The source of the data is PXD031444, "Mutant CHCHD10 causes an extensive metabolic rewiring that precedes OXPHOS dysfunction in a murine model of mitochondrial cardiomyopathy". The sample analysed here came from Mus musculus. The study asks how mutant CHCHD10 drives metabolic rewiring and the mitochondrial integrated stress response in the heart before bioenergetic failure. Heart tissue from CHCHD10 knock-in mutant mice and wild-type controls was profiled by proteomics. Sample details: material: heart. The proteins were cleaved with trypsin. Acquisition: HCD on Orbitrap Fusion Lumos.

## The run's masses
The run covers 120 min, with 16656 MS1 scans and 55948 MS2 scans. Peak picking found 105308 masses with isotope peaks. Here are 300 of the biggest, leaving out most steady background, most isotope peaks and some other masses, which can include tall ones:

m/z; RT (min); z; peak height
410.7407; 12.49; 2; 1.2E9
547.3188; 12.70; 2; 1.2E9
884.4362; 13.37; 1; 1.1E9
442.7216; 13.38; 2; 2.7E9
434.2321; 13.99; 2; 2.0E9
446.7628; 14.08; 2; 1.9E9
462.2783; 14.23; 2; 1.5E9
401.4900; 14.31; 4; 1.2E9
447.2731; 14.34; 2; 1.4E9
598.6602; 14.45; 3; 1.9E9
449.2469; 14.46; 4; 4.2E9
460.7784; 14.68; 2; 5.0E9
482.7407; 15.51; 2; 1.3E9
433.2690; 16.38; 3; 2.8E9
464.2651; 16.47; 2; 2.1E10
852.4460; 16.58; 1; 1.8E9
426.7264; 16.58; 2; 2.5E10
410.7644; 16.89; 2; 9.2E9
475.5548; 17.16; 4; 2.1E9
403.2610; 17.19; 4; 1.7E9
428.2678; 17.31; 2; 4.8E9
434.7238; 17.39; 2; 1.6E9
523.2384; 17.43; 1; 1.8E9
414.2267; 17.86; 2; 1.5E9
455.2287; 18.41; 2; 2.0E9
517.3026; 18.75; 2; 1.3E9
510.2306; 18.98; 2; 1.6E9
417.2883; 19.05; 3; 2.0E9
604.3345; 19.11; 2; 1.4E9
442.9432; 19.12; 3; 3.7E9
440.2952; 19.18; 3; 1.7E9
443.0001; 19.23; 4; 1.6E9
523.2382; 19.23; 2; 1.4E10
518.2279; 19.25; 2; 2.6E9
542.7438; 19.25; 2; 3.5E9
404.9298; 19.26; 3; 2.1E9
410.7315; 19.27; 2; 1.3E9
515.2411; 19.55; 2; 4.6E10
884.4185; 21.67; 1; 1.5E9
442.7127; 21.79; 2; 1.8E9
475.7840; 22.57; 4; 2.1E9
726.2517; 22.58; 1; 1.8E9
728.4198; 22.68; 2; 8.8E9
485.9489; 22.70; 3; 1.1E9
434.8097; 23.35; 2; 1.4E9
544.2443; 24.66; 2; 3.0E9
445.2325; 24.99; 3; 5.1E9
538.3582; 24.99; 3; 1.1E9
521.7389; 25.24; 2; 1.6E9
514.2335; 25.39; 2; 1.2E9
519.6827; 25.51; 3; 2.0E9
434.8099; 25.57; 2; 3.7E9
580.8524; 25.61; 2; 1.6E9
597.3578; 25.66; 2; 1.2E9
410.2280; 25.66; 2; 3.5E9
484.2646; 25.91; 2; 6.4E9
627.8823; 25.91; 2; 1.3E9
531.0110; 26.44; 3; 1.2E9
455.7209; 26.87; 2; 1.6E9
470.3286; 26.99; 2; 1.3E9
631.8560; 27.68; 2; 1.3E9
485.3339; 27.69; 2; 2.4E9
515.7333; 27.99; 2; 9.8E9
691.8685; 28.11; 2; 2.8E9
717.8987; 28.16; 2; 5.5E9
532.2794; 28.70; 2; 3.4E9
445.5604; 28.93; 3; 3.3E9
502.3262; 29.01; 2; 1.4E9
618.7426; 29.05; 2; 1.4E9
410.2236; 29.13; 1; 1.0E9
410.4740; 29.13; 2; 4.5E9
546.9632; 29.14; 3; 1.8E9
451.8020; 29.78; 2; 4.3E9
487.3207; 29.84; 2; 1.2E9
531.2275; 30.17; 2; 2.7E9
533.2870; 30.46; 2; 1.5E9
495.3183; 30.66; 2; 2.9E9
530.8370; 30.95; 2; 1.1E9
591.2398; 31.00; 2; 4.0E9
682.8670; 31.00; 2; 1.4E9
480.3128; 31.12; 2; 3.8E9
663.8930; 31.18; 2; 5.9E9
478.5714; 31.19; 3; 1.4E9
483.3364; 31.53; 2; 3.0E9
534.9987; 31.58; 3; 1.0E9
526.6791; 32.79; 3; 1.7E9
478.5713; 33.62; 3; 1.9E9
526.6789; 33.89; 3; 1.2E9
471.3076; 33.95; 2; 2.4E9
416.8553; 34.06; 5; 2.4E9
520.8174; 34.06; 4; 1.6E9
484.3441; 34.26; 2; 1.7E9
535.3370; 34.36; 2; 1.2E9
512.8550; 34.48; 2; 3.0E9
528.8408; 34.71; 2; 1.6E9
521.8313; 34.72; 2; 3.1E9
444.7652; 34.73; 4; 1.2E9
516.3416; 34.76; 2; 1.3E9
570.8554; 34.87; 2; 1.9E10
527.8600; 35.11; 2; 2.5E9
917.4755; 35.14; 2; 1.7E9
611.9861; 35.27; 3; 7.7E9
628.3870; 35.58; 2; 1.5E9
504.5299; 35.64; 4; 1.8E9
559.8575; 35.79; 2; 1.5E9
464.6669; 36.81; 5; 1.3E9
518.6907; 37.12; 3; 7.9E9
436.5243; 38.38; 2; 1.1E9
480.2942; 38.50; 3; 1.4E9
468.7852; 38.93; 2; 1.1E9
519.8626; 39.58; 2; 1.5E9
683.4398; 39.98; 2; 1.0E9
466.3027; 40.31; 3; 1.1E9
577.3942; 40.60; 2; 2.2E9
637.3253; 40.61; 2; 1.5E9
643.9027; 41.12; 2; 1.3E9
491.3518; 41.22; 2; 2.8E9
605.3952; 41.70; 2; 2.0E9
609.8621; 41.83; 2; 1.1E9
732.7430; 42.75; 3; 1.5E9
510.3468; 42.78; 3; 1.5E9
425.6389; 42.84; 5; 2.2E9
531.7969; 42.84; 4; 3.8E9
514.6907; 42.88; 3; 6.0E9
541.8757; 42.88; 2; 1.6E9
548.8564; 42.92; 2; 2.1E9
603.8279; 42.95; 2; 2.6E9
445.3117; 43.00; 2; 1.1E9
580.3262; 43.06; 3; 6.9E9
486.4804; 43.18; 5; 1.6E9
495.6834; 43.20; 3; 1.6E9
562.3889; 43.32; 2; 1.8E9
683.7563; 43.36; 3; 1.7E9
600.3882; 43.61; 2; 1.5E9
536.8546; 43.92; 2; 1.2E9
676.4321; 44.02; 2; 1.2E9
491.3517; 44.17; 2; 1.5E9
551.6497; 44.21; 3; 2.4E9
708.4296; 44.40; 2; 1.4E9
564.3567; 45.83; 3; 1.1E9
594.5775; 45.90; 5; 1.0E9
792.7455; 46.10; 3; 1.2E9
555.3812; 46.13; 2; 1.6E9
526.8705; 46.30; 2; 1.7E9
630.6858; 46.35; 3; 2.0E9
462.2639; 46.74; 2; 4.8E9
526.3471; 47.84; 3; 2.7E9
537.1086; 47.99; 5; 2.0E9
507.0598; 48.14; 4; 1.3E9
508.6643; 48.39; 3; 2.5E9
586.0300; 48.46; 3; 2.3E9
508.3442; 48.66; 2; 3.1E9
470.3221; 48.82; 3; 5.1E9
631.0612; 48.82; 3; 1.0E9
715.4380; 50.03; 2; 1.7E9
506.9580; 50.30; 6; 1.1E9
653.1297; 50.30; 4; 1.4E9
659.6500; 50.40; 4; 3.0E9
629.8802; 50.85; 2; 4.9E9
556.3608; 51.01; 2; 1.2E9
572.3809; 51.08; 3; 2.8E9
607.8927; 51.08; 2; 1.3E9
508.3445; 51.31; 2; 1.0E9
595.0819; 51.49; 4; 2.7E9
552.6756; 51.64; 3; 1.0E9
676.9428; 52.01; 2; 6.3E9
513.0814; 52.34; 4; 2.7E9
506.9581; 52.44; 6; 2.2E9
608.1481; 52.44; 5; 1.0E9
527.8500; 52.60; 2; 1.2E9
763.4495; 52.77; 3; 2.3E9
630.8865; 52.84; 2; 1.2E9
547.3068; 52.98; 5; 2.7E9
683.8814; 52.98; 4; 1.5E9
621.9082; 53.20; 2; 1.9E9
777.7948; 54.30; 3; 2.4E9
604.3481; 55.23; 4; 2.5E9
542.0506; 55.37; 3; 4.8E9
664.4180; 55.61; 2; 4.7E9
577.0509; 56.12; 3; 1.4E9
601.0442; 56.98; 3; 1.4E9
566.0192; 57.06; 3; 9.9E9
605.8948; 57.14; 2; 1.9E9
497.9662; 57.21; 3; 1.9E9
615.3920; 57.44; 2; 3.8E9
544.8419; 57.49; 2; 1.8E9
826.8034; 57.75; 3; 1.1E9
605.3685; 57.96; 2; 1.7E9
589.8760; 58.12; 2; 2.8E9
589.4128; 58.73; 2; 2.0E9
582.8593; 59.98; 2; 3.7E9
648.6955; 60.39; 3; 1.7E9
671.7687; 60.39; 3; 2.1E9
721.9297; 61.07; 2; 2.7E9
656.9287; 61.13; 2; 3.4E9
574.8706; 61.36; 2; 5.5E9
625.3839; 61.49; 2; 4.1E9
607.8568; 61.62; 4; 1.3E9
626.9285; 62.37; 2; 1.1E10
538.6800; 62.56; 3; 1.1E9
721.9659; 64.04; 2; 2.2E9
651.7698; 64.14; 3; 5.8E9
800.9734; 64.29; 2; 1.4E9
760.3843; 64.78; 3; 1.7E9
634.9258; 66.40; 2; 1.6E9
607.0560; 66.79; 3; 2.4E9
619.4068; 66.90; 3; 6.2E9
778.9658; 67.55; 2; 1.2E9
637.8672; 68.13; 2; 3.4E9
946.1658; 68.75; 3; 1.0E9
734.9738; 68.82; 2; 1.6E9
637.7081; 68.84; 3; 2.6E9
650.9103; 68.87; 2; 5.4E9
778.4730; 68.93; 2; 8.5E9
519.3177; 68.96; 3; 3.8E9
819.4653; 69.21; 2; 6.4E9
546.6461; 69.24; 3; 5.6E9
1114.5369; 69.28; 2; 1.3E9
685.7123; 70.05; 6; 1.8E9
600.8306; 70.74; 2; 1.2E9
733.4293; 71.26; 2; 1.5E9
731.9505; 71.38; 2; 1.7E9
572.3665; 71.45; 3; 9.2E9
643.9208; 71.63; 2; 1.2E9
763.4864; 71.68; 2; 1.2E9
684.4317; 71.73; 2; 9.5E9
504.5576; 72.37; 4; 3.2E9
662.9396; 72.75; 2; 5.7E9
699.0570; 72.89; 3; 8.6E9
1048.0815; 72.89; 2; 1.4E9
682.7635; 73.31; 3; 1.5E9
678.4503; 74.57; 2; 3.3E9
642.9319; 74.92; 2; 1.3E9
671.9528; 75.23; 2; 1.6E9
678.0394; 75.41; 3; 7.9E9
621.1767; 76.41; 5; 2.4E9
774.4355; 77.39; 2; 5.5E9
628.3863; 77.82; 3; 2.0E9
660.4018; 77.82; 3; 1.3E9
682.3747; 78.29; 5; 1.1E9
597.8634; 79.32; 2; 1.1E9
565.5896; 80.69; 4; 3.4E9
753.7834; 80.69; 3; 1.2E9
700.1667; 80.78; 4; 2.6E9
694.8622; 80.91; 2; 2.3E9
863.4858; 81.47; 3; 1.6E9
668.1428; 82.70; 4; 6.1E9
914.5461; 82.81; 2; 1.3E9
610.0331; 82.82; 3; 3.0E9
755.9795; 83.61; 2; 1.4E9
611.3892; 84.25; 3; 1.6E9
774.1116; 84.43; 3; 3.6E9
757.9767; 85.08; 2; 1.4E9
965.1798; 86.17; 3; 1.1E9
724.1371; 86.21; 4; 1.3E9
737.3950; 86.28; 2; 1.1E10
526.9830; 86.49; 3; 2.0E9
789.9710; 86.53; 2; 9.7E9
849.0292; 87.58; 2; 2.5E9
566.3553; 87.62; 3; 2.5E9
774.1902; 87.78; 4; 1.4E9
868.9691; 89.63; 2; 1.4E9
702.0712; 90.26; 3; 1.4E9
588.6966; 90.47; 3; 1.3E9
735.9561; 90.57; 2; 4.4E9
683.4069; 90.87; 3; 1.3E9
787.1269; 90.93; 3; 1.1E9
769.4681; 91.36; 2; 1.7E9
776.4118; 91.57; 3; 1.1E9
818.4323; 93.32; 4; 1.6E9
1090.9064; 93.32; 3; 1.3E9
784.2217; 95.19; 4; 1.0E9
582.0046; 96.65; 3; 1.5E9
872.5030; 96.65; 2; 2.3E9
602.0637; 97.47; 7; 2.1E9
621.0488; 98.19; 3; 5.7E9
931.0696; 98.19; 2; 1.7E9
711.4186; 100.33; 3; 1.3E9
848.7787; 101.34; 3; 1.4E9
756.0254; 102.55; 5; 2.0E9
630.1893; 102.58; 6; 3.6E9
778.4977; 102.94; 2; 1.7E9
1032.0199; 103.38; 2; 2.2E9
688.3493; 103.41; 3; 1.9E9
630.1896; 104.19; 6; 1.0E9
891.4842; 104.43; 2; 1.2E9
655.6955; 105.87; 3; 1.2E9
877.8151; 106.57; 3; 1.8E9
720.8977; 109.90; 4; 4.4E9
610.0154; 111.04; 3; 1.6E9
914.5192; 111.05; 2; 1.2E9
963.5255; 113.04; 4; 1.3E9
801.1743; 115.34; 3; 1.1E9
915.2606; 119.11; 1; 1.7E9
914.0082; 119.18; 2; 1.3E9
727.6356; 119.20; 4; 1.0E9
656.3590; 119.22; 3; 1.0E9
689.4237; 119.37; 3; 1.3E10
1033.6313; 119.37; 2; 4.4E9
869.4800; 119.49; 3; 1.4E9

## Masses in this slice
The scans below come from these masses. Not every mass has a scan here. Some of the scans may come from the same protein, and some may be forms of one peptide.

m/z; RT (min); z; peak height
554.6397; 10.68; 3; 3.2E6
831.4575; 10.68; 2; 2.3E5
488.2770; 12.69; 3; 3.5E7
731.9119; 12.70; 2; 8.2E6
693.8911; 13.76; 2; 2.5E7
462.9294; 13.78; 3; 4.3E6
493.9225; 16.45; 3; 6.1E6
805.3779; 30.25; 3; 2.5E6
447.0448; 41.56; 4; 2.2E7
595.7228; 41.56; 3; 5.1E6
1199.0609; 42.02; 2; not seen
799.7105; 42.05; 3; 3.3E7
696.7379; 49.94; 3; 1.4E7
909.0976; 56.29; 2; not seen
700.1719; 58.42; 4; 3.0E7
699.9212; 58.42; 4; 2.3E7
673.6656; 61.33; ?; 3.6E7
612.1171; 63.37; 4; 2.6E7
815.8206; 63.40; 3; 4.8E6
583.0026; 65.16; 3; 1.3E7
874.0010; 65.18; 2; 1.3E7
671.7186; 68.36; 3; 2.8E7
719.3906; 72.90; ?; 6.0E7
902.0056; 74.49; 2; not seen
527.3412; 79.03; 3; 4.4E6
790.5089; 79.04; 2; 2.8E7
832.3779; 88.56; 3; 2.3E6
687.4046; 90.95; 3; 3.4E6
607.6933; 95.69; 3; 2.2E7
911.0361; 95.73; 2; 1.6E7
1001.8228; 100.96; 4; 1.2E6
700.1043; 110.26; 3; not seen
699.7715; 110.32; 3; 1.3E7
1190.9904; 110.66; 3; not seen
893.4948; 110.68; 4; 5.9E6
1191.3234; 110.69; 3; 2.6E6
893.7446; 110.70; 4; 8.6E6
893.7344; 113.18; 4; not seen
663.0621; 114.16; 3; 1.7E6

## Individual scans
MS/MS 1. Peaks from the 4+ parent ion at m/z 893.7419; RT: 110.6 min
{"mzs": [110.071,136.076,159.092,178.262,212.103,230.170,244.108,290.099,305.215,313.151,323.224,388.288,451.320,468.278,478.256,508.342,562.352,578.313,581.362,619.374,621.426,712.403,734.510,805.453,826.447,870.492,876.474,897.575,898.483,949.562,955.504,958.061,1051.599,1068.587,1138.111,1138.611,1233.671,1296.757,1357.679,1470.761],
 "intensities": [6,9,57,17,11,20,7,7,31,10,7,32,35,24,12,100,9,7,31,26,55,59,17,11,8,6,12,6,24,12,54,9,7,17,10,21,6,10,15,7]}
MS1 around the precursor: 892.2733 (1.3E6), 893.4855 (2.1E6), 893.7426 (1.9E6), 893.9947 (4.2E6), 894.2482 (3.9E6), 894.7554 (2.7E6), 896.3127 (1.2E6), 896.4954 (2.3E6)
Peptide: [TMTpro]-YLMWGLSSDLWGEK[TMTpro]PNTSYIIGK[TMTpro] as its M+1 isotope
Confidence: probable, 95%
Protein: Complement C3 (C3, P01027)
Fragment annotation: 136.076 is Imm-Y, 159.092 is Imm-W, 212.103 is internal PN, 244.108 is internal WG, 290.099 is internal SSD, 305.215 is cleaved tag, 313.151 is internal PNT, 451.320 is y1, 468.278 is b1, 508.342 is y2, 562.352 is internal EK[TMTpro], 581.362 is b2, 619.374 is internal GEK[TMTpro], 621.426 is y3, 712.403 is b3, 734.510 is y4, 805.453 is internal WGEK[TMTpro], 870.492 is a4, 897.575 is y5, 898.483 is b4, 955.504 is b5, 958.061 is y12++, 1068.587 is b6, 1138.111 is b14++, 1138.611 is b14++ M+1, 1296.757 is y9, 1357.679 is b9, 1470.761 is b10

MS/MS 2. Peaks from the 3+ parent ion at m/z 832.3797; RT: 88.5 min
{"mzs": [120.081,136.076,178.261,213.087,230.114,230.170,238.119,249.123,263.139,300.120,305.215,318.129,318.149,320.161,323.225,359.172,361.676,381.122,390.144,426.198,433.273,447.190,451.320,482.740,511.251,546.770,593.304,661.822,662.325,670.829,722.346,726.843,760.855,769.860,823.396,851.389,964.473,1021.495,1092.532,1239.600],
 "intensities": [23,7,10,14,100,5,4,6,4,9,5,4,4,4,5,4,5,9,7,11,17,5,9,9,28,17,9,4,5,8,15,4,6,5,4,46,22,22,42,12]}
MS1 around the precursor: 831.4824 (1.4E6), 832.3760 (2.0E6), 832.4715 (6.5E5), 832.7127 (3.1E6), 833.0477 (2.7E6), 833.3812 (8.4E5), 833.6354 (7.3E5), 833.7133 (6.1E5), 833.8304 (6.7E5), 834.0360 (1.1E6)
Peptide: [TMTpro]-QC[Carbamidomethyl]EELGAFTESMVVYGC[Carbamidomethyl]PN
Confidence: confident, 99%
Protein: Complement C3 (C3, P01027)
Fragment annotation: 120.081 is Imm-F, 136.076 is Imm-Y, 213.087 is y2-NH3, 230.114 is y2, 249.123 is internal FT, 263.139 is internal VY, 300.120 is internal TES-H2O, 305.215 is cleaved tag, 318.129 is internal TES, 318.149 is internal SMV, 320.161 is internal AFT, 381.122 is internal YGC[Carbamidomethyl], 390.144 is y3, 433.273 is b1, 447.190 is internal ESMV, 593.304 is b2, 722.346 is b3, 823.396 is a4, 851.389 is b4, 964.473 is b5, 1021.495 is b6, 1092.532 is b7, 1239.600 is b8

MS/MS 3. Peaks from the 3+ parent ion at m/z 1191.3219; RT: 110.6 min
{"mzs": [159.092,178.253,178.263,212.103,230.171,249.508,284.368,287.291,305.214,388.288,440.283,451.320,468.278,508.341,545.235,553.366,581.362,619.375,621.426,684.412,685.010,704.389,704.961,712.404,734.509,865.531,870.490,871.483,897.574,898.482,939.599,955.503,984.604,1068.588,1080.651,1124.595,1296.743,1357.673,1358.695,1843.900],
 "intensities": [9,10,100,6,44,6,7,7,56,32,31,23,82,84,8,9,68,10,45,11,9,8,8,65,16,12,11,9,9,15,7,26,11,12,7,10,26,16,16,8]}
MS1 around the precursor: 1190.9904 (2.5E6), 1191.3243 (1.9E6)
Peptide: [TMTpro]-YLMWGLSSDLWGEK[TMTpro]PNTSYIIGK[TMTpro] as its M+1 isotope
Confidence: confident, 98%
Protein: Complement C3 (C3, P01027)
Fragment annotation: 159.092 is Imm-W, 212.103 is internal PN, 305.214 is cleaved tag, 440.283 is a1, 451.320 is y1, 468.278 is b1, 508.341 is y2, 553.366 is a2, 581.362 is b2, 619.375 is internal GEK[TMTpro], 621.426 is y3, 684.412 is a3, 712.404 is b3, 734.509 is y4, 870.490 is a4, 897.574 is y5, 898.482 is b4, 955.503 is b5, 984.604 is y6, 1068.588 is b6, 1296.743 is y9, 1357.673 is b9

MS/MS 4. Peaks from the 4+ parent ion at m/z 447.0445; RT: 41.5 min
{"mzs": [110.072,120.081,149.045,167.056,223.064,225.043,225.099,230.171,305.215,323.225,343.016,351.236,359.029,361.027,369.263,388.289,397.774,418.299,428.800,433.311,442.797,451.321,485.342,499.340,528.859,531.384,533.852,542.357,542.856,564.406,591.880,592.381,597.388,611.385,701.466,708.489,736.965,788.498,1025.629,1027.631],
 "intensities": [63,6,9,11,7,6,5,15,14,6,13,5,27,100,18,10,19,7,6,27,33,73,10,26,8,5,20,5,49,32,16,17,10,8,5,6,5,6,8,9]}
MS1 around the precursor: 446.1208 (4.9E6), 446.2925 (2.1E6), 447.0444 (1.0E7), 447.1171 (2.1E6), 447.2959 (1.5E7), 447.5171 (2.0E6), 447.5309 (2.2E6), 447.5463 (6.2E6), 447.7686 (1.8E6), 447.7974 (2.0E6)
Peptide: [TMTpro]-K[TMTpro]FISHIK[TMTpro]
Confidence: confident, 99%
Protein: Complement C3 (C3, P01027)
Fragment annotation: 110.072 is Imm-H, 120.081 is Imm-F, 225.099 is internal SH, 305.215 is cleaved tag, 351.236 is y3++, 369.263 is b1++, 433.311 is y1-H2O, 442.797 is b2++, 451.321 is y1, 499.340 is b3++, 533.852 is b4-H2O++, 542.856 is b4++, 564.406 is y2, 611.385 is b5++, 701.466 is y3, 788.498 is y4

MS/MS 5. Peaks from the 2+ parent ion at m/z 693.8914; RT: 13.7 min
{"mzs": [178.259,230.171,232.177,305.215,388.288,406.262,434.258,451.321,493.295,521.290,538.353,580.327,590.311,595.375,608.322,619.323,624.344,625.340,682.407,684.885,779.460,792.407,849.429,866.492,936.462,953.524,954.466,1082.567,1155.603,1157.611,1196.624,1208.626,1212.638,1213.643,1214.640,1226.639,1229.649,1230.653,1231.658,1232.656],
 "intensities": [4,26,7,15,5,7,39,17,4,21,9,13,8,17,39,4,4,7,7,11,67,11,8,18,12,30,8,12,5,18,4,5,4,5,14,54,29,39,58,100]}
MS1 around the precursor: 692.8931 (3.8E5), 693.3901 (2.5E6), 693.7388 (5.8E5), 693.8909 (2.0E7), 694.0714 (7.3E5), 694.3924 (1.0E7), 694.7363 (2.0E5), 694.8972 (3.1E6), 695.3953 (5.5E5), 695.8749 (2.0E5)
Peptide: [TMTpro]-ESSPSGSK[TMTpro]
Confidence: confident, 99%
Protein: MICOS complex subunit Mic19 (Chchd3, Q9CRB9)
Fragment annotation: 305.215 is cleaved tag, 406.262 is a1, 434.258 is b1, 451.321 is y1, 493.295 is a2, 521.290 is b2, 538.353 is y2, 580.327 is a3, 590.311 is b3-H2O, 595.375 is y3, 608.322 is b3, 682.407 is y4, 684.885 is precursor-H2O++, 779.460 is y5, 792.407 is b5, 849.429 is b6, 866.492 is y6, 936.462 is b7, 953.524 is y7

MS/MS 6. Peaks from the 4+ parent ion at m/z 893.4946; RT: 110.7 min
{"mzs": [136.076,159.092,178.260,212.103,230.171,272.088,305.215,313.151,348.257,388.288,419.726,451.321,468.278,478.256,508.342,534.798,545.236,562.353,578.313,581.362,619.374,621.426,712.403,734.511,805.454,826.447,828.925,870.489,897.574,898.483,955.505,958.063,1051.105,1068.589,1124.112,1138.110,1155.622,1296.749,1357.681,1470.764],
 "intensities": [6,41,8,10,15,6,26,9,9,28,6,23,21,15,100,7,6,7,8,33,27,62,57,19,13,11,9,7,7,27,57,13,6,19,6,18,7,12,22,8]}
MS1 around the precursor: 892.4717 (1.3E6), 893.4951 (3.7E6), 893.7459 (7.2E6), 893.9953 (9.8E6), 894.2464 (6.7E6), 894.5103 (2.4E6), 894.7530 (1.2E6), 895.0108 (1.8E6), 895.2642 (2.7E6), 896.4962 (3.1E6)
Peptide: [TMTpro]-YLMWGLSSDLWGEK[TMTpro]PNTSYIIGK[TMTpro]
Confidence: confident, 99%
Protein: Complement C3 (C3, P01027)
Fragment annotation: 136.076 is Imm-Y, 159.092 is Imm-W, 212.103 is internal PN, 305.215 is cleaved tag, 313.151 is internal PNT, 451.321 is y1, 468.278 is b1, 508.342 is y2, 562.353 is internal EK[TMTpro], 581.362 is b2, 619.374 is internal GEK[TMTpro], 621.426 is y3, 712.403 is b3, 734.511 is y4, 805.454 is internal WGEK[TMTpro], 870.489 is a4, 897.574 is y5, 898.483 is b4, 955.505 is b5, 958.063 is y12++, 1051.105 is y13++, 1068.589 is b6, 1138.110 is b14++, 1155.622 is b7, 1296.749 is y9, 1357.681 is b9, 1470.764 is b10

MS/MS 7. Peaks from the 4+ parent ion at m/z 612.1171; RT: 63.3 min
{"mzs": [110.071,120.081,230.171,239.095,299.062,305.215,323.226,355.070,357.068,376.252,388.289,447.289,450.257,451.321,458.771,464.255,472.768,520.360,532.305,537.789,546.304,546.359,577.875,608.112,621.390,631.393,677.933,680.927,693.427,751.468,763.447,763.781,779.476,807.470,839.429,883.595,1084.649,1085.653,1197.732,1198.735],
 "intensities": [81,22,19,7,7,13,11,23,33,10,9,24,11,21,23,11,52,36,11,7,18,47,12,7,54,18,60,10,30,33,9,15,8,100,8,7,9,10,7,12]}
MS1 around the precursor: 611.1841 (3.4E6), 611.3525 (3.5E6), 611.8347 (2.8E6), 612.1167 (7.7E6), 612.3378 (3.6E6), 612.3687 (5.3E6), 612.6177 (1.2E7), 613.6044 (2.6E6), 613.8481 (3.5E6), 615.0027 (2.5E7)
Peptide: [TMTpro]-AAVFNHFISDGVK[TMTpro]K[TMTpro]
Confidence: confident, 99%
Protein: Complement C3 (C3, P01027)
Fragment annotation: 110.071 is Imm-H, 120.081 is Imm-F, 305.215 is cleaved tag, 376.252 is b1, 447.289 is b2, 451.321 is y1, 464.255 is b6-NH3++, 472.768 is b6++, 520.360 is y4++, 537.789 is b7-NH3++, 546.304 is b7++, 546.359 is b3, 577.875 is y5++, 621.390 is y6++, 677.933 is y7++, 693.427 is b4, 751.468 is y8++, 779.476 is a5, 807.470 is b5

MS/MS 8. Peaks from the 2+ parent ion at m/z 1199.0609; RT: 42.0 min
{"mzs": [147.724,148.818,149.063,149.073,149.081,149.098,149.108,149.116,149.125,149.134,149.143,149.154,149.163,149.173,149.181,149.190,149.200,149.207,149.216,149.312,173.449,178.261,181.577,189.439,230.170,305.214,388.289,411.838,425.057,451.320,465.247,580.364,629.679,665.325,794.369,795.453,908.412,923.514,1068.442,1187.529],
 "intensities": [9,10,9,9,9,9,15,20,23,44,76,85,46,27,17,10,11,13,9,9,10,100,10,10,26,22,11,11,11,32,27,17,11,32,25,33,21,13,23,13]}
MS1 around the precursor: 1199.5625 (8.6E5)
Peptide: [TMTpro]-C[Carbamidomethyl]AEENC[Carbamidomethyl]FMQQSQEK[TMTpro]
Confidence: confident, 99%
Protein: Complement C3 (C3, P01027)
Fragment annotation: 305.214 is cleaved tag, 451.320 is y1, 465.247 is b1, 580.364 is y2, 665.325 is b3, 794.369 is b4, 795.453 is y4, 908.412 is b5, 923.514 is y5, 1068.442 is b6

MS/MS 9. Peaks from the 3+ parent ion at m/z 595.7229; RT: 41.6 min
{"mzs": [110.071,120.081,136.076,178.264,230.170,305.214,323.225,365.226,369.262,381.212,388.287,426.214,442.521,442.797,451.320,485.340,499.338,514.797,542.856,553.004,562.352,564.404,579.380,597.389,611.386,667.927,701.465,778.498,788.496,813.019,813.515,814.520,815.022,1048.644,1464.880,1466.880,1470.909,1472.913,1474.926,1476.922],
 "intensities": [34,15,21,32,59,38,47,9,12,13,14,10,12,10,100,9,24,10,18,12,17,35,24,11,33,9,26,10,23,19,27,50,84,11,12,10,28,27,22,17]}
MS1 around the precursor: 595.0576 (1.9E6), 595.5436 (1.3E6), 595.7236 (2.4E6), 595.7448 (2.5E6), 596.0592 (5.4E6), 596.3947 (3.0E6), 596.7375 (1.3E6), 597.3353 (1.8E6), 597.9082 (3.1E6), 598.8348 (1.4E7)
Same neutral mass as scan 4, at another charge and at about the same time. Shared peaks include that scan's b2++, b3++, b4++, b5++, y1, y2, y3 and y4.
Peptide: [TMTpro]-K[TMTpro]FISHIK[TMTpro]
Confidence: confident, 99%
Protein: Complement C3 (C3, P01027)
Fragment annotation: 110.071 is Imm-H, 120.081 is Imm-F, 305.214 is cleaved tag, 369.262 is b1++, 442.797 is b2++, 451.320 is y1, 499.338 is b3++, 542.856 is b4++, 564.404 is y2, 611.386 is b5++, 667.927 is b6++, 701.465 is y3, 788.496 is y4, 1048.644 is y6

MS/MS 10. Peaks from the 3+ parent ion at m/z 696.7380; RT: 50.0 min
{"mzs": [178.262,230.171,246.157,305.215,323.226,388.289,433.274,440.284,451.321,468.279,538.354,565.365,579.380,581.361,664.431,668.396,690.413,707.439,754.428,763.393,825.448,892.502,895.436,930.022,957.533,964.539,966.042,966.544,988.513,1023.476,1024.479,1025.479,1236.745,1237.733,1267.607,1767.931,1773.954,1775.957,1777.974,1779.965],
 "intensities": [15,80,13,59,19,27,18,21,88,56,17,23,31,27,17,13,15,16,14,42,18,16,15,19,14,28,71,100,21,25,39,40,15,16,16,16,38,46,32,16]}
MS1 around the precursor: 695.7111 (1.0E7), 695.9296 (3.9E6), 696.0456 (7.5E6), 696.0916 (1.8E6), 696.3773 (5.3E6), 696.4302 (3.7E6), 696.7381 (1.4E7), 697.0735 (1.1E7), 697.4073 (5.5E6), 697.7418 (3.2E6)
Peptide: [TMTpro]-YISK[TMTpro]YEMNK[TMTpro]
Confidence: confident, 99%
Protein: Complement C3 (C3, P01027)
Fragment annotation: 305.215 is cleaved tag, 440.284 is a1, 451.321 is y1, 468.279 is b1, 565.365 is y2, 581.361 is b2, 668.396 is b3, 754.428 is y7++, 825.448 is y4, 988.513 is y5

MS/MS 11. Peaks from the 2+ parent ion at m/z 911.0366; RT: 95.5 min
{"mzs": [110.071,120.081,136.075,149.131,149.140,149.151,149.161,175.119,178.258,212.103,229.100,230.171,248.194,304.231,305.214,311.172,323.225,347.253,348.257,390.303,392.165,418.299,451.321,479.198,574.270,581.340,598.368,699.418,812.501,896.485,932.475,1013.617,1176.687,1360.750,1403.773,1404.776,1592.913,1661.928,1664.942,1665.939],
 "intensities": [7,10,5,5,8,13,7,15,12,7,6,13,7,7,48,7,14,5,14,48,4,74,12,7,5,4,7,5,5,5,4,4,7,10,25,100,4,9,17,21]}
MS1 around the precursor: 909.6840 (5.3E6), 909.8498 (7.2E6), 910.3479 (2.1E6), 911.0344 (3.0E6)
Peptide: [TMTpro]-IPMYSIITPNVLR
Confidence: confident, 99%
Protein: Complement C3 (C3, P01027)
Fragment annotation: 136.075 is Imm-Y, 175.119 is y1, 305.214 is cleaved tag, 311.172 is internal PNV, 390.303 is a1, 392.165 is internal PMY, 418.299 is b1, 479.198 is internal PMYS, 581.340 is y5-NH3, 598.368 is y5, 699.418 is y6, 812.501 is y7, 896.485 is b5, 1403.773 is y12

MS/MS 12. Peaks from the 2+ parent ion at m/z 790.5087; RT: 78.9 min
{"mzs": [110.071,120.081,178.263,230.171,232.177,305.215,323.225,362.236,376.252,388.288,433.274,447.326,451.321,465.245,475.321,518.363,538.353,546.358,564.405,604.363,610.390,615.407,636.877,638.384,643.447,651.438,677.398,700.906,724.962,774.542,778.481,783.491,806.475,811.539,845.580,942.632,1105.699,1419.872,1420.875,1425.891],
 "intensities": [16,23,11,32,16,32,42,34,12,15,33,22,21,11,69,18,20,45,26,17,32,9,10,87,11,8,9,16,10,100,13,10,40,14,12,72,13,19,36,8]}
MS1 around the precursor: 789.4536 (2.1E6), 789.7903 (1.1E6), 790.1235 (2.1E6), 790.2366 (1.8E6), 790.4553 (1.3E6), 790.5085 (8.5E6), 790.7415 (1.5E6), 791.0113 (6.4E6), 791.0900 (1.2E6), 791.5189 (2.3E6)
Peptide: [TMTpro]-GIWELLLK[TMTpro]
Confidence: probable, 90%
Protein: Phospholipid-transporting ATPase ABCA1 (Abca1, P41233) (or a close relative)
Fragment annotation: 305.215 is cleaved tag, 362.236 is b1, 447.326 is a2, 451.321 is y1, 475.321 is b2, 564.405 is y2, 1105.699 is y6

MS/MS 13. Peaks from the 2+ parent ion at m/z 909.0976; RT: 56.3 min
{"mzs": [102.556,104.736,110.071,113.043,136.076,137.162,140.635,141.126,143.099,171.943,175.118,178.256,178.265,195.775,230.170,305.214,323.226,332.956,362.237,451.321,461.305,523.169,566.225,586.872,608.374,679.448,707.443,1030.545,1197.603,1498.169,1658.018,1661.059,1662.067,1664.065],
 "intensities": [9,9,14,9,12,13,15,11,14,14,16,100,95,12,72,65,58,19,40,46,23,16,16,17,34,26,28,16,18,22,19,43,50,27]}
Peptide: [TMTpro]-GVFVLNK[TMTpro]K[TMTpro]
Confidence: probable, 95%
Protein: Complement C3 (C3, P01027)
Fragment annotation: 305.214 is cleaved tag, 362.237 is b1, 451.321 is y1, 461.305 is b2, 608.374 is b3, 679.448 is a4, 707.443 is b4

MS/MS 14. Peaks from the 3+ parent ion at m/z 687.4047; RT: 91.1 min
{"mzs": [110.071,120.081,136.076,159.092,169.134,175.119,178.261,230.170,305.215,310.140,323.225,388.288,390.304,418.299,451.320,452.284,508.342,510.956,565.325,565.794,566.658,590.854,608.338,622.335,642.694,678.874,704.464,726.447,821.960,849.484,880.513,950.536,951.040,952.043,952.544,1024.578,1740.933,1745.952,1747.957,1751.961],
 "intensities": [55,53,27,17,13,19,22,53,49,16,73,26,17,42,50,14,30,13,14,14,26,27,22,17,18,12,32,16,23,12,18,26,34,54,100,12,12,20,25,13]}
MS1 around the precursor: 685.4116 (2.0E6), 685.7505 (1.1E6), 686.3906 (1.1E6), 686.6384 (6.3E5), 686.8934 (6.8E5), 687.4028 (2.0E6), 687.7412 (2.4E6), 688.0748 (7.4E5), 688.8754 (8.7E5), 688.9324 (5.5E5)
Peptide: no reliable match

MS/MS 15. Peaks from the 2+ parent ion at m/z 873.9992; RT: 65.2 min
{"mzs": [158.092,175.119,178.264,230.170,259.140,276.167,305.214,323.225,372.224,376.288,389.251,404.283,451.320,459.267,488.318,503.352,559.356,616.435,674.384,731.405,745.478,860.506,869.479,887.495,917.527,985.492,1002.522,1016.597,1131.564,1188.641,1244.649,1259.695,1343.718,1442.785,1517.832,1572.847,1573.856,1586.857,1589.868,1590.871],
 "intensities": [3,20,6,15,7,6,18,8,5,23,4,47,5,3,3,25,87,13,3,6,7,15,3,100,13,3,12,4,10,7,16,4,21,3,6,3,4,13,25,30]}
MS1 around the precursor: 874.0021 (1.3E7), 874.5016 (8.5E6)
Peptide: [TMTpro]-VVIEDGVGDAVLTR
Confidence: confident, 99%
Protein: Complement C3 (C3, P01027)
Fragment annotation: 158.092 is y1-NH3, 175.119 is y1, 259.140 is y2-NH3, 276.167 is y2, 305.214 is cleaved tag, 372.224 is y3-NH3, 376.288 is a1, 389.251 is y3, 404.283 is b1, 488.318 is y4, 503.352 is b2, 559.356 is y5, 616.435 is b3, 674.384 is y6, 731.405 is y7, 745.478 is b4, 860.506 is b5, 869.479 is y9-H2O, 887.495 is y9, 917.527 is b6, 985.492 is y10-NH3, 1002.522 is y10, 1016.597 is b7, 1131.564 is y11, 1188.641 is b9, 1244.649 is y12, 1343.718 is y13

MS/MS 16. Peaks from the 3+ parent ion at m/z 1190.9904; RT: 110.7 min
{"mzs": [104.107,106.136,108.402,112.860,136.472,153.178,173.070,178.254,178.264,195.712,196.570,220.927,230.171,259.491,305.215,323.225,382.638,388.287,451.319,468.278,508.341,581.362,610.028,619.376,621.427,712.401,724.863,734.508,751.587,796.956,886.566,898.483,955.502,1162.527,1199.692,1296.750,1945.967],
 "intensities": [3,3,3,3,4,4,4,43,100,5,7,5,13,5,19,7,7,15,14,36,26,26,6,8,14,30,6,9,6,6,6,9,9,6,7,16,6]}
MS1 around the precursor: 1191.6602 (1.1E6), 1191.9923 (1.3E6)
The same neutral mass as scan 6, at another charge and at about the same time. Shared peaks include that scan's b3, b4, b5, y1, y2, y3, y4 and y9.
Peptide: [TMTpro]-YLMWGLSSDLWGEK[TMTpro]PNTSYIIGK[TMTpro]
Confidence: confident, 99%
Protein: Complement C3 (C3, P01027)
Fragment annotation: 305.215 is cleaved tag, 451.319 is y1, 468.278 is b1, 508.341 is y2, 581.362 is b2, 619.376 is internal GEK[TMTpro], 621.427 is y3, 712.401 is b3, 734.508 is y4, 898.483 is b4, 955.502 is b5, 1199.692 is y8, 1296.750 is y9

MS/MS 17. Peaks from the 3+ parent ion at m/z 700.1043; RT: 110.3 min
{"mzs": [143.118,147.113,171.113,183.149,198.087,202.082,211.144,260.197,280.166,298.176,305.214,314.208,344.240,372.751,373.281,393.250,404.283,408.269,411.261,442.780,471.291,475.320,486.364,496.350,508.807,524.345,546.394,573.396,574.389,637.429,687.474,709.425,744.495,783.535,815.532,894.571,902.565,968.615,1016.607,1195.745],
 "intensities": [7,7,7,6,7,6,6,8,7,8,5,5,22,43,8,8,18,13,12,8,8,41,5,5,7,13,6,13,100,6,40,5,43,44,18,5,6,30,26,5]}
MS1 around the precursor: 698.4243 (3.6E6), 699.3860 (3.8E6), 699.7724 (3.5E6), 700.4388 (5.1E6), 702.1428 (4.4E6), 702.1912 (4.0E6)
Peptide: [TMTpro]-LGVSIQNLVK[TMTpro]VYR as its M+1 isotope
Confidence: possible, 40%
Next best: [TMTpro]-LGVISQNLVK[TMTpro]VYR as its M+1 isotope, unlikely, 10%; anything else, possible, 50%
The order of two neighbouring residues is in doubt.
Protein: Phospholipid-transporting ATPase ABCA1 (Abca1, P41233), if the peptide is right
Fragment annotation (top candidate): 305.214 is cleaved tag, 475.320 is b2, 546.394 is a3, 574.389 is b3, 902.565 is b6, 968.615 is y5, 1016.607 is b7, 1195.745 is y7

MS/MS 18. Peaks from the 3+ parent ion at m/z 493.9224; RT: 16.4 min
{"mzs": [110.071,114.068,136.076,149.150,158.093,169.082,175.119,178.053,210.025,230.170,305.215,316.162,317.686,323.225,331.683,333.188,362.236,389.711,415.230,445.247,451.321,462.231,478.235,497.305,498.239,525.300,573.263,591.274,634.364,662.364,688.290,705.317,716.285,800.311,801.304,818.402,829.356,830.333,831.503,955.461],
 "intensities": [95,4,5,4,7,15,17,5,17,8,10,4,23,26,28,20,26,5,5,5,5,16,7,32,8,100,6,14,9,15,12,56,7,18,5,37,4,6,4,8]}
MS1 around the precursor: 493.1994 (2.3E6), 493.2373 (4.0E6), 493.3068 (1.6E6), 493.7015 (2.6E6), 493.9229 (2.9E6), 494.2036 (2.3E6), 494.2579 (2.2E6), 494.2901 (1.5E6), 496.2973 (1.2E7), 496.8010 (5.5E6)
Peptide: [TMTpro]-GYHLNEEGTR
Confidence: confident, 99%
Protein: Isoform C of Fibulin-1 (Fbln1, Q08879-2) (or a close relative)
Fragment annotation: 110.071 is Imm-H, 136.076 is Imm-Y, 158.093 is y1-NH3, 175.119 is y1, 305.215 is cleaved tag, 316.162 is y3-NH3, 331.683 is b3++, 333.188 is y3, 362.236 is b1, 445.247 is b5++, 462.231 is y4, 478.235 is y8++, 497.305 is a2, 525.300 is b2, 573.263 is y5-H2O, 591.274 is y5, 634.364 is a3, 662.364 is b3, 688.290 is y6-NH3, 705.317 is y6, 818.402 is y7, 955.461 is y8

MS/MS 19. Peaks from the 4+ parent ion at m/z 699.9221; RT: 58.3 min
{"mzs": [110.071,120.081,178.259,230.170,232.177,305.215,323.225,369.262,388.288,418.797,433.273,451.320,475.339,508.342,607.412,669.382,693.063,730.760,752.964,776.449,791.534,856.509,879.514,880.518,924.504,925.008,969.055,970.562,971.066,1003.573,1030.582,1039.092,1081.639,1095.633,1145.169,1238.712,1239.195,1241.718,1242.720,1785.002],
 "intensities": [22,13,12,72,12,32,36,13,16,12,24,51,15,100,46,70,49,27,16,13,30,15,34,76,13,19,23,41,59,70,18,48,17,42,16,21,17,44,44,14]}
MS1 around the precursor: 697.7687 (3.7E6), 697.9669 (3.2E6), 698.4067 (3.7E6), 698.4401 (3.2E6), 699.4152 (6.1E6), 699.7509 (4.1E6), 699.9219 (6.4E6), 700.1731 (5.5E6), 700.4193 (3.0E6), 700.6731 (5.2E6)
Peptide: [TMTpro]-K[TMTpro]VLMEGVRPSNADALVGK[TMTpro]
Confidence: probable, 90%
Protein: Complement C3 (C3, P01027)
Fragment annotation: 305.215 is cleaved tag, 369.262 is b1++, 418.797 is b2++, 451.320 is y1, 475.339 is b3++, 508.342 is y2, 607.412 is y3, 669.382 is b13+++, 693.063 is b14+++, 730.760 is b15+++, 752.964 is b8-NH3++, 791.534 is y5, 924.504 is y15++, 925.008 is y15++ M+1, 1003.573 is b13++, 1030.582 is y17++, 1039.092 is b14++, 1095.633 is b15++, 1145.169 is b16++

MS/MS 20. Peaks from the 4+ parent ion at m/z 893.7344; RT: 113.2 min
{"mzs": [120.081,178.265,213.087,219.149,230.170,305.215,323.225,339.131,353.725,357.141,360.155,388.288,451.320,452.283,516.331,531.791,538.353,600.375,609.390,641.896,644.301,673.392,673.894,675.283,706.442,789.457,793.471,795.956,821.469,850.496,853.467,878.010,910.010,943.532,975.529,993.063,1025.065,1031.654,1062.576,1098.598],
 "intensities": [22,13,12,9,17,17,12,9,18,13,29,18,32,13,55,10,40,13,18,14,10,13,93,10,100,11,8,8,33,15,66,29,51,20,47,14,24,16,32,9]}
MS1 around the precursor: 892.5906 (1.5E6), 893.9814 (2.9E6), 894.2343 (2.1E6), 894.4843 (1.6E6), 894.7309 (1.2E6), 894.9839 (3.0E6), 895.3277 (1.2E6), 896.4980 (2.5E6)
Peptide: [TMTpro]-FFK[TMTpro]PAM[Oxidation]PFDLMVFVTNPDGSPASK[TMTpro]
Confidence: confident, 99%
Protein: Complement C3 (C3, P01027)
Fragment annotation: 120.081 is Imm-F, 213.087 is internal PD, 305.215 is cleaved tag, 353.725 is y4++, 357.141 is internal PDGS, 360.155 is internal PFD, 451.320 is y1, 452.283 is b1, 516.331 is b3++, 531.791 is y8++, 538.353 is y2, 600.375 is b5++, 609.390 is y3, 673.894 is b6++, 675.283 is internal PAM[Oxidation]PFD, 706.442 is y4, 793.471 is y5, 795.956 is b8++, 850.496 is y6, 853.467 is b9++, 910.010 is b10++, 975.529 is b11++, 1025.065 is b12++, 1031.654 is b3, 1062.576 is y8, 1098.598 is b13++

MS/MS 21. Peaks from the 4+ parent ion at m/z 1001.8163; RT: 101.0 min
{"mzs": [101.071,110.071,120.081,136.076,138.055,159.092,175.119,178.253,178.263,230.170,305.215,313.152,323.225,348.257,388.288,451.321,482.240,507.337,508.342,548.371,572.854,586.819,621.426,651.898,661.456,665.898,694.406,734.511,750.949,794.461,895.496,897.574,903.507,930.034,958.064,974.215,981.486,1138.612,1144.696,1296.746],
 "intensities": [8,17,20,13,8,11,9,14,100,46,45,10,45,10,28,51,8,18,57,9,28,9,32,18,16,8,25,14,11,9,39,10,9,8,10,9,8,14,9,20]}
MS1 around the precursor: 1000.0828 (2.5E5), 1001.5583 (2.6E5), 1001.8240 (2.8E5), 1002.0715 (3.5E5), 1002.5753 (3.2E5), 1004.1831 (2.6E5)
Peptide: [TMTpro]-K[TMTpro]YLMWGLSSDLWGEK[TMTpro]PNTSYIIGK[TMTpro] as its M+1 isotope
Confidence: confident, 98%
Protein: Complement C3 (C3, P01027)
Fragment annotation: 136.076 is Imm-Y, 159.092 is Imm-W, 305.215 is cleaved tag, 313.152 is internal PNT, 451.321 is y1, 507.337 is b3++, 508.342 is y2, 572.854 is b4++, 621.426 is y3, 665.898 is b5++, 694.406 is b6++, 734.511 is y4, 750.949 is b7++, 794.461 is b8++, 895.496 is b10++, 897.574 is y5, 958.064 is y12++, 1144.696 is b4, 1296.746 is y9

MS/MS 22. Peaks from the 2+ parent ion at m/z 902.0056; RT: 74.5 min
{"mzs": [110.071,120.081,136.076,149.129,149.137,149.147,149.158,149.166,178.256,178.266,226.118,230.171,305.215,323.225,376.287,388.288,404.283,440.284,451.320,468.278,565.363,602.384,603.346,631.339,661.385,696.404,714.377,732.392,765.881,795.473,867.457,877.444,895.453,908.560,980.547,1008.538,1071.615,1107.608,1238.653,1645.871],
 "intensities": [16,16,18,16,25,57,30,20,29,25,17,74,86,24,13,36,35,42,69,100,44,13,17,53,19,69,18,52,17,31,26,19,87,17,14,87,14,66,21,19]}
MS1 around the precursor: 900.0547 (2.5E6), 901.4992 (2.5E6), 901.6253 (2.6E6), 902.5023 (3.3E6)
Peptide: [TMTpro]-YYTYLVMNK[TMTpro]
Confidence: confident, 99%
Protein: Complement C3 (C3, P01027)
Fragment annotation: 136.076 is Imm-Y, 305.215 is cleaved tag, 440.284 is a1, 451.320 is y1, 468.278 is b1, 565.363 is y2, 603.346 is a2, 631.339 is b2, 696.404 is y3, 714.377 is b3-H2O, 732.392 is b3, 795.473 is y4, 867.457 is a4, 877.444 is b4-H2O, 895.453 is b4, 908.560 is y5, 980.547 is a5, 1008.538 is b5, 1071.615 is y6, 1107.608 is b6, 1238.653 is b7

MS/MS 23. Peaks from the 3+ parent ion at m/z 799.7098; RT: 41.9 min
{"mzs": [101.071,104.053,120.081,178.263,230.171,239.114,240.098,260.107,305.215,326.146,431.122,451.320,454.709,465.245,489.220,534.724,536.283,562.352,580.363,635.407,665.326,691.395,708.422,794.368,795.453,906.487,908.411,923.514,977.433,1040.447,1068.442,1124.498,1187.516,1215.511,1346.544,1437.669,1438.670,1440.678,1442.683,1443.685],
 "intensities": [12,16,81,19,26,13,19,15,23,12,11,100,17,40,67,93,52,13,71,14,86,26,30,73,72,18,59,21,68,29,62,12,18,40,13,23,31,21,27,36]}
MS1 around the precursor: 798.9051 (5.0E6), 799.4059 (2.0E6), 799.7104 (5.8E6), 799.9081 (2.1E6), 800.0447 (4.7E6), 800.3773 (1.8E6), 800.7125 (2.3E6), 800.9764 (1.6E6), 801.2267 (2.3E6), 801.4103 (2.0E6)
Same neutral mass as scan 8, in a different charge state and at about the same time. The peaks in common include that scan's b3, b4, b5, b6, y1, y2, y4 and y5.
Peptide: [TMTpro]-C[Carbamidomethyl]AEENC[Carbamidomethyl]FMQQSQEK[TMTpro]
Confidence: confident, 99%
Protein: Complement C3 (C3, P01027)
Fragment annotation: 101.071 is Imm-Q, 104.053 is Imm-M, 120.081 is Imm-F, 260.107 is internal MQ, 305.215 is cleaved tag, 451.320 is y1, 465.245 is b1, 536.283 is b2, 562.352 is y2-H2O, 580.363 is y2, 665.326 is b3, 691.395 is y3-NH3, 708.422 is y3, 794.368 is b4, 795.453 is y4, 906.487 is y5-NH3, 908.411 is b5, 923.514 is y5, 1040.447 is a6, 1068.442 is b6, 1187.516 is a7, 1215.511 is b7, 1346.544 is b8

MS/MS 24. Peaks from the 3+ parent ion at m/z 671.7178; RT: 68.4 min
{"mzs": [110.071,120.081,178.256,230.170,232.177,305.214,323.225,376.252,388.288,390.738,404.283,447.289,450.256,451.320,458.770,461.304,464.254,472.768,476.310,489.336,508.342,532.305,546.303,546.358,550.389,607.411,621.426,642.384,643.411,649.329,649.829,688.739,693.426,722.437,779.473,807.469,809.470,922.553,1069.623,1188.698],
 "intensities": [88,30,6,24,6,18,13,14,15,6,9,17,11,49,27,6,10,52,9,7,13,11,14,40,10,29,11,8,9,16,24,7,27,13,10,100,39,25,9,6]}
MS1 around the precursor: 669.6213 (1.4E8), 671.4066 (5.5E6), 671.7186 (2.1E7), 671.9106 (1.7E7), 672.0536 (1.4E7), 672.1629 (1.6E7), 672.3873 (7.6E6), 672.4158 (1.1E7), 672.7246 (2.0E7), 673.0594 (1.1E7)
Against scan 7, the neutral mass is about 432.31 Da lighter. The peaks in common include scan 7's b1, b2, b3, b4, b5, b6++, b7++ and y1.
Peptide: [TMTpro]-AAVFNHFISDGVK[TMTpro]
Confidence: confident, 99%
Protein: Complement C3 (C3, P01027)
Fragment annotation: 110.071 is Imm-H, 120.081 is Imm-F, 305.214 is cleaved tag, 376.252 is b1, 447.289 is b2, 451.320 is y1, 464.254 is b6-NH3++, 472.768 is b6++, 546.303 is b7++, 546.358 is b3, 550.389 is y2, 607.411 is y3, 693.426 is b4, 722.437 is y4, 779.473 is a5, 807.469 is b5, 809.470 is y5, 922.553 is y6, 1069.623 is y7

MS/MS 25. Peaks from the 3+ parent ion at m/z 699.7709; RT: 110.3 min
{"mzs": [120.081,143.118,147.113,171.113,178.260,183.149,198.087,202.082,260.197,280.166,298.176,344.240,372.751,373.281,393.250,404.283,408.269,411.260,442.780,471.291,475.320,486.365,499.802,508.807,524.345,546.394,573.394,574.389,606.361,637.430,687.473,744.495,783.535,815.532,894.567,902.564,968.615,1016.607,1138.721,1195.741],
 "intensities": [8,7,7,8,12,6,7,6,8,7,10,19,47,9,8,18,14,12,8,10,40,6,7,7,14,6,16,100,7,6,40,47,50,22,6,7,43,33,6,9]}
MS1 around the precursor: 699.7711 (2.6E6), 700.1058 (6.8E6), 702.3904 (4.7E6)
Peptide: [TMTpro]-LGVSIQNLVK[TMTpro]VYR
Confidence: likely, 70%
Next best: [TMTpro]-LGVISQNLVK[TMTpro]VYR, unlikely, 20%
The order of two neighbouring residues is in doubt.
Protein: Phospholipid-transporting ATPase ABCA1 (Abca1, P41233), if the peptide is right
Fragment annotation (top candidate): 475.320 is b2, 546.394 is a3, 574.389 is b3, 902.564 is b6, 968.615 is y5, 1016.607 is b7, 1195.741 is y7

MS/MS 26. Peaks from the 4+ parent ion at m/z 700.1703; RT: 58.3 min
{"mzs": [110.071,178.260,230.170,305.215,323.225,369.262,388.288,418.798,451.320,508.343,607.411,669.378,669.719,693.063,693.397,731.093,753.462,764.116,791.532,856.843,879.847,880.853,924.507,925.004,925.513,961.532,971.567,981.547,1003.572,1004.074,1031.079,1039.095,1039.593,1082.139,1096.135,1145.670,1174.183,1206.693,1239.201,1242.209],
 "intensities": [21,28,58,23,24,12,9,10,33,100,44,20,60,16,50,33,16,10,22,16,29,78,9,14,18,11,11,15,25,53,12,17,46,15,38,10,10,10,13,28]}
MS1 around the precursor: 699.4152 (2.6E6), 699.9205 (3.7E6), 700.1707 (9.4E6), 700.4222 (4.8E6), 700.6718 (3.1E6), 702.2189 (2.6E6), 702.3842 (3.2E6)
Peptide: [TMTpro]-K[TMTpro]VLMEGVRPSN[Deamidated]ADALVGK[TMTpro]
Confidence: possible, 40%
Next best: anything else, possible, 60%
Protein: Complement C3 (C3, P01027), if the peptide is right
Fragment annotation: 369.262 is b1++, 418.798 is b2++, 451.320 is y1, 508.343 is y2, 607.411 is y3, 669.719 is b13+++, 693.397 is b14+++, 731.093 is b15+++, 764.116 is b16+++, 791.532 is y5, 925.004 is y15++, 925.513 is y15++ M+1, 981.547 is y16++, 1004.074 is b13++, 1031.079 is y17++, 1039.593 is b14++, 1096.135 is b15++, 1145.670 is b16++, 1174.183 is b17++

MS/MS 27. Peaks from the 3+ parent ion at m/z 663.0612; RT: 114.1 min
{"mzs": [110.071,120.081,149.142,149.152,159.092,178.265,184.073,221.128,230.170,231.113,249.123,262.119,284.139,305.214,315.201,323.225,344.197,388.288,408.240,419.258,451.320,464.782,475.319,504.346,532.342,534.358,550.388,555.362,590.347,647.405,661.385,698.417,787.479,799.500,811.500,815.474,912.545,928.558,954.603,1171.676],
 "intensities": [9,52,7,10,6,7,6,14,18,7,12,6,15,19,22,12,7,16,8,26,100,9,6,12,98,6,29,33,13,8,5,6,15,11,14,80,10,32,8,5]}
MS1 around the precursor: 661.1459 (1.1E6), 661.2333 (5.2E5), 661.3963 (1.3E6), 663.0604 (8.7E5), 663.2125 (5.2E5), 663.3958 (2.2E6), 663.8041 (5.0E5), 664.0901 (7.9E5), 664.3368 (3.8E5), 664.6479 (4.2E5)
Peptide: [TMTpro]-NLPWLFTFNVK[TMTpro]
Confidence: confident, 99%
Protein: Band 4.1-like protein 2 (Epb41l2, O70318)
Fragment annotation: 120.081 is Imm-F, 159.092 is Imm-W, 221.128 is internal FT-CO, 231.113 is internal FT-H2O, 249.123 is internal FT, 262.119 is internal FN, 284.139 is internal PW, 305.214 is cleaved tag, 419.258 is b1, 451.320 is y1, 504.346 is a2, 532.342 is b2, 550.388 is y2, 647.405 is y3-NH3, 787.479 is a4, 811.500 is y4, 815.474 is b4, 912.545 is y5, 928.558 is b5

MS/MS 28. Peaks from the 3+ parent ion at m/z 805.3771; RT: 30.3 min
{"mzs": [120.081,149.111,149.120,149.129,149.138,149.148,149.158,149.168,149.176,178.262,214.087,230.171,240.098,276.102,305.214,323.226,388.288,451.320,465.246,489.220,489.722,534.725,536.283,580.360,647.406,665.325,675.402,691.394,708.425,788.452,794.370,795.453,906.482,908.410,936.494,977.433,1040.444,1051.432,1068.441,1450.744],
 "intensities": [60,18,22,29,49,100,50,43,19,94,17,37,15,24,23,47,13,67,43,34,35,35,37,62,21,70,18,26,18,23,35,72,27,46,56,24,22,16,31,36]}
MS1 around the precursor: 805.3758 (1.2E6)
Peptide: [TMTpro]-C[Carbamidomethyl]AEENC[Carbamidomethyl]FM[Oxidation]QQSQEK[TMTpro] as its M+1 isotope
Confidence: confident, 99%
Protein: Complement C3 (C3, P01027)
Fragment annotation: 120.081 is Imm-F, 276.102 is internal M[Oxidation]Q, 305.214 is cleaved tag, 451.320 is y1, 465.246 is b1, 536.283 is b2, 580.360 is y2, 665.325 is b3, 691.394 is y3-NH3, 708.425 is y3, 794.370 is b4, 795.453 is y4, 906.482 is y5-NH3, 908.410 is b5, 1040.444 is a6, 1068.441 is b6

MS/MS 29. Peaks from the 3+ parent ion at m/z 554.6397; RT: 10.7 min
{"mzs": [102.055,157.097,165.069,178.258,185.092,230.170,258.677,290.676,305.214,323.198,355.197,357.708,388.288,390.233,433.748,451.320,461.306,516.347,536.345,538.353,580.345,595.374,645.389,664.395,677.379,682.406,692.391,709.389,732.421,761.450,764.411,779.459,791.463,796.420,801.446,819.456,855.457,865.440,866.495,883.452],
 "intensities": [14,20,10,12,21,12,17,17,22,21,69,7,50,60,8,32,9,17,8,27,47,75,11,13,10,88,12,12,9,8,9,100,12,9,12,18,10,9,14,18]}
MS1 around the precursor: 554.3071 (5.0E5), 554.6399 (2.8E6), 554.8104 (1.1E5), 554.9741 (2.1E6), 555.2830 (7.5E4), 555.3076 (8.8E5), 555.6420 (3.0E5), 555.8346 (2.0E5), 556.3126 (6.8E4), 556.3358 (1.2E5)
Against scan 5, this peptide measures about 275.13 Da heavier. The peaks in common include scan 5's y1, y2, y3, y4, y5 and y6. Shifted by that mass: that scan's b1 to 709.389 (b3 here), b2 to 796.420 (b4 here), b3 to 883.452 (b5 here).
Peptide: M[Oxidation]K[TMTpro]ESSPSGSK[TMTpro]
Confidence: confident, 99%
Protein: MICOS complex subunit Mic19 (Chchd3, Q9CRB9)
Fragment annotation: 102.055 is Imm-E, 157.097 is internal SP-CO, 185.092 is internal SP, 290.676 is b2++, 305.214 is cleaved tag, 355.197 is b3++, 390.233 is y5++, 433.748 is y6++, 451.320 is y1, 516.347 is b2-CH4SO, 538.353 is y2, 580.345 is b2, 595.374 is y3, 645.389 is b3-CH4SO, 664.395 is y4-H2O, 682.406 is y4, 709.389 is b3, 732.421 is b4-CH4SO, 761.450 is y5-H2O, 779.459 is y5, 796.420 is b4, 819.456 is b5-CH4SO, 855.457 is a5, 865.440 is b5-H2O, 866.495 is y6, 883.452 is b5

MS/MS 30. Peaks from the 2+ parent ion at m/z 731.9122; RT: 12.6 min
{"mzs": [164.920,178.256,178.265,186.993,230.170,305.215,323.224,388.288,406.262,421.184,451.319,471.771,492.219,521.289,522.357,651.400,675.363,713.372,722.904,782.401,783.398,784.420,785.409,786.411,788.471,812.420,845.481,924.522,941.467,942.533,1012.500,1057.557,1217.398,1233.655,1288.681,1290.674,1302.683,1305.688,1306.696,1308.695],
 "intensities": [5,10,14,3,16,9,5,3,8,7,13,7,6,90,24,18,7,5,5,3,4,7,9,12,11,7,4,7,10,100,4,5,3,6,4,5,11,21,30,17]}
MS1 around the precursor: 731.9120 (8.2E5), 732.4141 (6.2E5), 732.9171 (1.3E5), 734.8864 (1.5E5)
Peptide: [TMTpro]-TDPGHEAK[TMTpro]
Confidence: confident, 99%
Protein: Complement C3 (C3, P01027)
Fragment annotation: 305.215 is cleaved tag, 406.262 is b1, 421.184 is internal PGHE, 451.319 is y1, 471.771 is y6++, 492.219 is internal PGHEA, 521.289 is b2, 522.357 is y2, 651.400 is y3, 675.363 is b4, 722.904 is precursor-H2O++, 812.420 is b5, 845.481 is y5, 924.522 is y6-H2O, 941.467 is b6, 942.533 is y6, 1012.500 is b7, 1057.557 is y7

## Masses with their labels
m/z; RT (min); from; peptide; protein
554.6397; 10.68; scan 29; M[Oxidation]K[TMTpro]ESSPSGSK[TMTpro]; Chchd3
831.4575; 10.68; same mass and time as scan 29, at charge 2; M[Oxidation]K[TMTpro]ESSPSGSK[TMTpro]; Chchd3
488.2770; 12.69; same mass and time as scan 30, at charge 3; [TMTpro]-TDPGHEAK[TMTpro]; C3
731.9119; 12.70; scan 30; [TMTpro]-TDPGHEAK[TMTpro]; C3
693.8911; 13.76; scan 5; [TMTpro]-ESSPSGSK[TMTpro]; Chchd3
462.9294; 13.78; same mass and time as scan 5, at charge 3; [TMTpro]-ESSPSGSK[TMTpro]; Chchd3
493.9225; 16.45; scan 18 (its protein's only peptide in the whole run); [TMTpro]-GYHLNEEGTR; Fbln1 (or a close relative) (rests on one peptide)
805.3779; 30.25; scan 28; [TMTpro]-C[Carbamidomethyl]AEENC[Carbamidomethyl]FM[Oxidation]QQSQEK[TMTpro] as its M+1 isotope; C3
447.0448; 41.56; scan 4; [TMTpro]-K[TMTpro]FISHIK[TMTpro]; C3
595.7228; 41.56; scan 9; [TMTpro]-K[TMTpro]FISHIK[TMTpro]; C3
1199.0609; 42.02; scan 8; [TMTpro]-C[Carbamidomethyl]AEENC[Carbamidomethyl]FMQQSQEK[TMTpro]; C3
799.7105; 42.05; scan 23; [TMTpro]-C[Carbamidomethyl]AEENC[Carbamidomethyl]FMQQSQEK[TMTpro]; C3
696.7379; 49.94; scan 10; [TMTpro]-YISK[TMTpro]YEMNK[TMTpro]; C3
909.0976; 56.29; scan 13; [TMTpro]-GVFVLNK[TMTpro]K[TMTpro]; C3
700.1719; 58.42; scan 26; [TMTpro]-K[TMTpro]VLMEGVRPSN[Deamidated]ADALVGK[TMTpro] (only a guess); C3, if the peptide is right
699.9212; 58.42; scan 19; [TMTpro]-K[TMTpro]VLMEGVRPSNADALVGK[TMTpro]; C3
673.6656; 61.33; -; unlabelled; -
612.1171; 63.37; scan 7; [TMTpro]-AAVFNHFISDGVK[TMTpro]K[TMTpro]; C3
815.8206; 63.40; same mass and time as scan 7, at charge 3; [TMTpro]-AAVFNHFISDGVK[TMTpro]K[TMTpro]; C3
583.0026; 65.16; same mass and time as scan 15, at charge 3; [TMTpro]-VVIEDGVGDAVLTR; C3
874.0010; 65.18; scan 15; [TMTpro]-VVIEDGVGDAVLTR; C3
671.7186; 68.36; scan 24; [TMTpro]-AAVFNHFISDGVK[TMTpro]; C3
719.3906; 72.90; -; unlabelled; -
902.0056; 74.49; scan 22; [TMTpro]-YYTYLVMNK[TMTpro]; C3
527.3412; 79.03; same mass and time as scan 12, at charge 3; [TMTpro]-GIWELLLK[TMTpro]; Abca1 (or a close relative)
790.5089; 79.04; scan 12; [TMTpro]-GIWELLLK[TMTpro]; Abca1 (or a close relative)
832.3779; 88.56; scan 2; [TMTpro]-QC[Carbamidomethyl]EELGAFTESMVVYGC[Carbamidomethyl]PN; C3
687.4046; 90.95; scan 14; unlabelled; -
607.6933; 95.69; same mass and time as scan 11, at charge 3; [TMTpro]-IPMYSIITPNVLR; C3
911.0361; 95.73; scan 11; [TMTpro]-IPMYSIITPNVLR; C3
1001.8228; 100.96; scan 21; [TMTpro]-K[TMTpro]YLMWGLSSDLWGEK[TMTpro]PNTSYIIGK[TMTpro] as its M+1 isotope; C3
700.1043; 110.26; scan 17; [TMTpro]-LGVSIQNLVK[TMTpro]VYR as its M+1 isotope (only a guess); Abca1, if the peptide is right
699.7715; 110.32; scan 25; [TMTpro]-LGVSIQNLVK[TMTpro]VYR (uncertain); Abca1, if the peptide is right
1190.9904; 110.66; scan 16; [TMTpro]-YLMWGLSSDLWGEK[TMTpro]PNTSYIIGK[TMTpro]; C3
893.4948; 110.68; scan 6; [TMTpro]-YLMWGLSSDLWGEK[TMTpro]PNTSYIIGK[TMTpro]; C3
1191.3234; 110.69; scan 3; [TMTpro]-YLMWGLSSDLWGEK[TMTpro]PNTSYIIGK[TMTpro] as its M+1 isotope; C3
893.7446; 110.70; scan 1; [TMTpro]-YLMWGLSSDLWGEK[TMTpro]PNTSYIIGK[TMTpro] as its M+1 isotope; C3
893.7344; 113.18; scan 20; [TMTpro]-FFK[TMTpro]PAM[Oxidation]PFDLMVFVTNPDGSPASK[TMTpro]; C3
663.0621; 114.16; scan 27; [TMTpro]-NLPWLFTFNVK[TMTpro]; Epb41l2

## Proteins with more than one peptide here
- Scans 1, 2, 3, 4, 6, 7, 8, 9, 10, 11, 13, 15, 16, 19, 20, 21, 22, 23, 24, 28 and 30: 15 peptides of Complement C3 (C3, P01027). These scans cover residues 25-37, 292-323, 364-387, 479-486, 489-497, 600-607, 914-927, 1428-1436, 1513-1526, 1583-1589, 1601-1624 and 1645-1663 of its 1663 residues. Scan 26 may belong here too.
- Scans 5 and 29: 2 peptides of MICOS complex subunit Mic19 (Chchd3, Q9CRB9). These scans cover residues 36-45 of its 227 residues.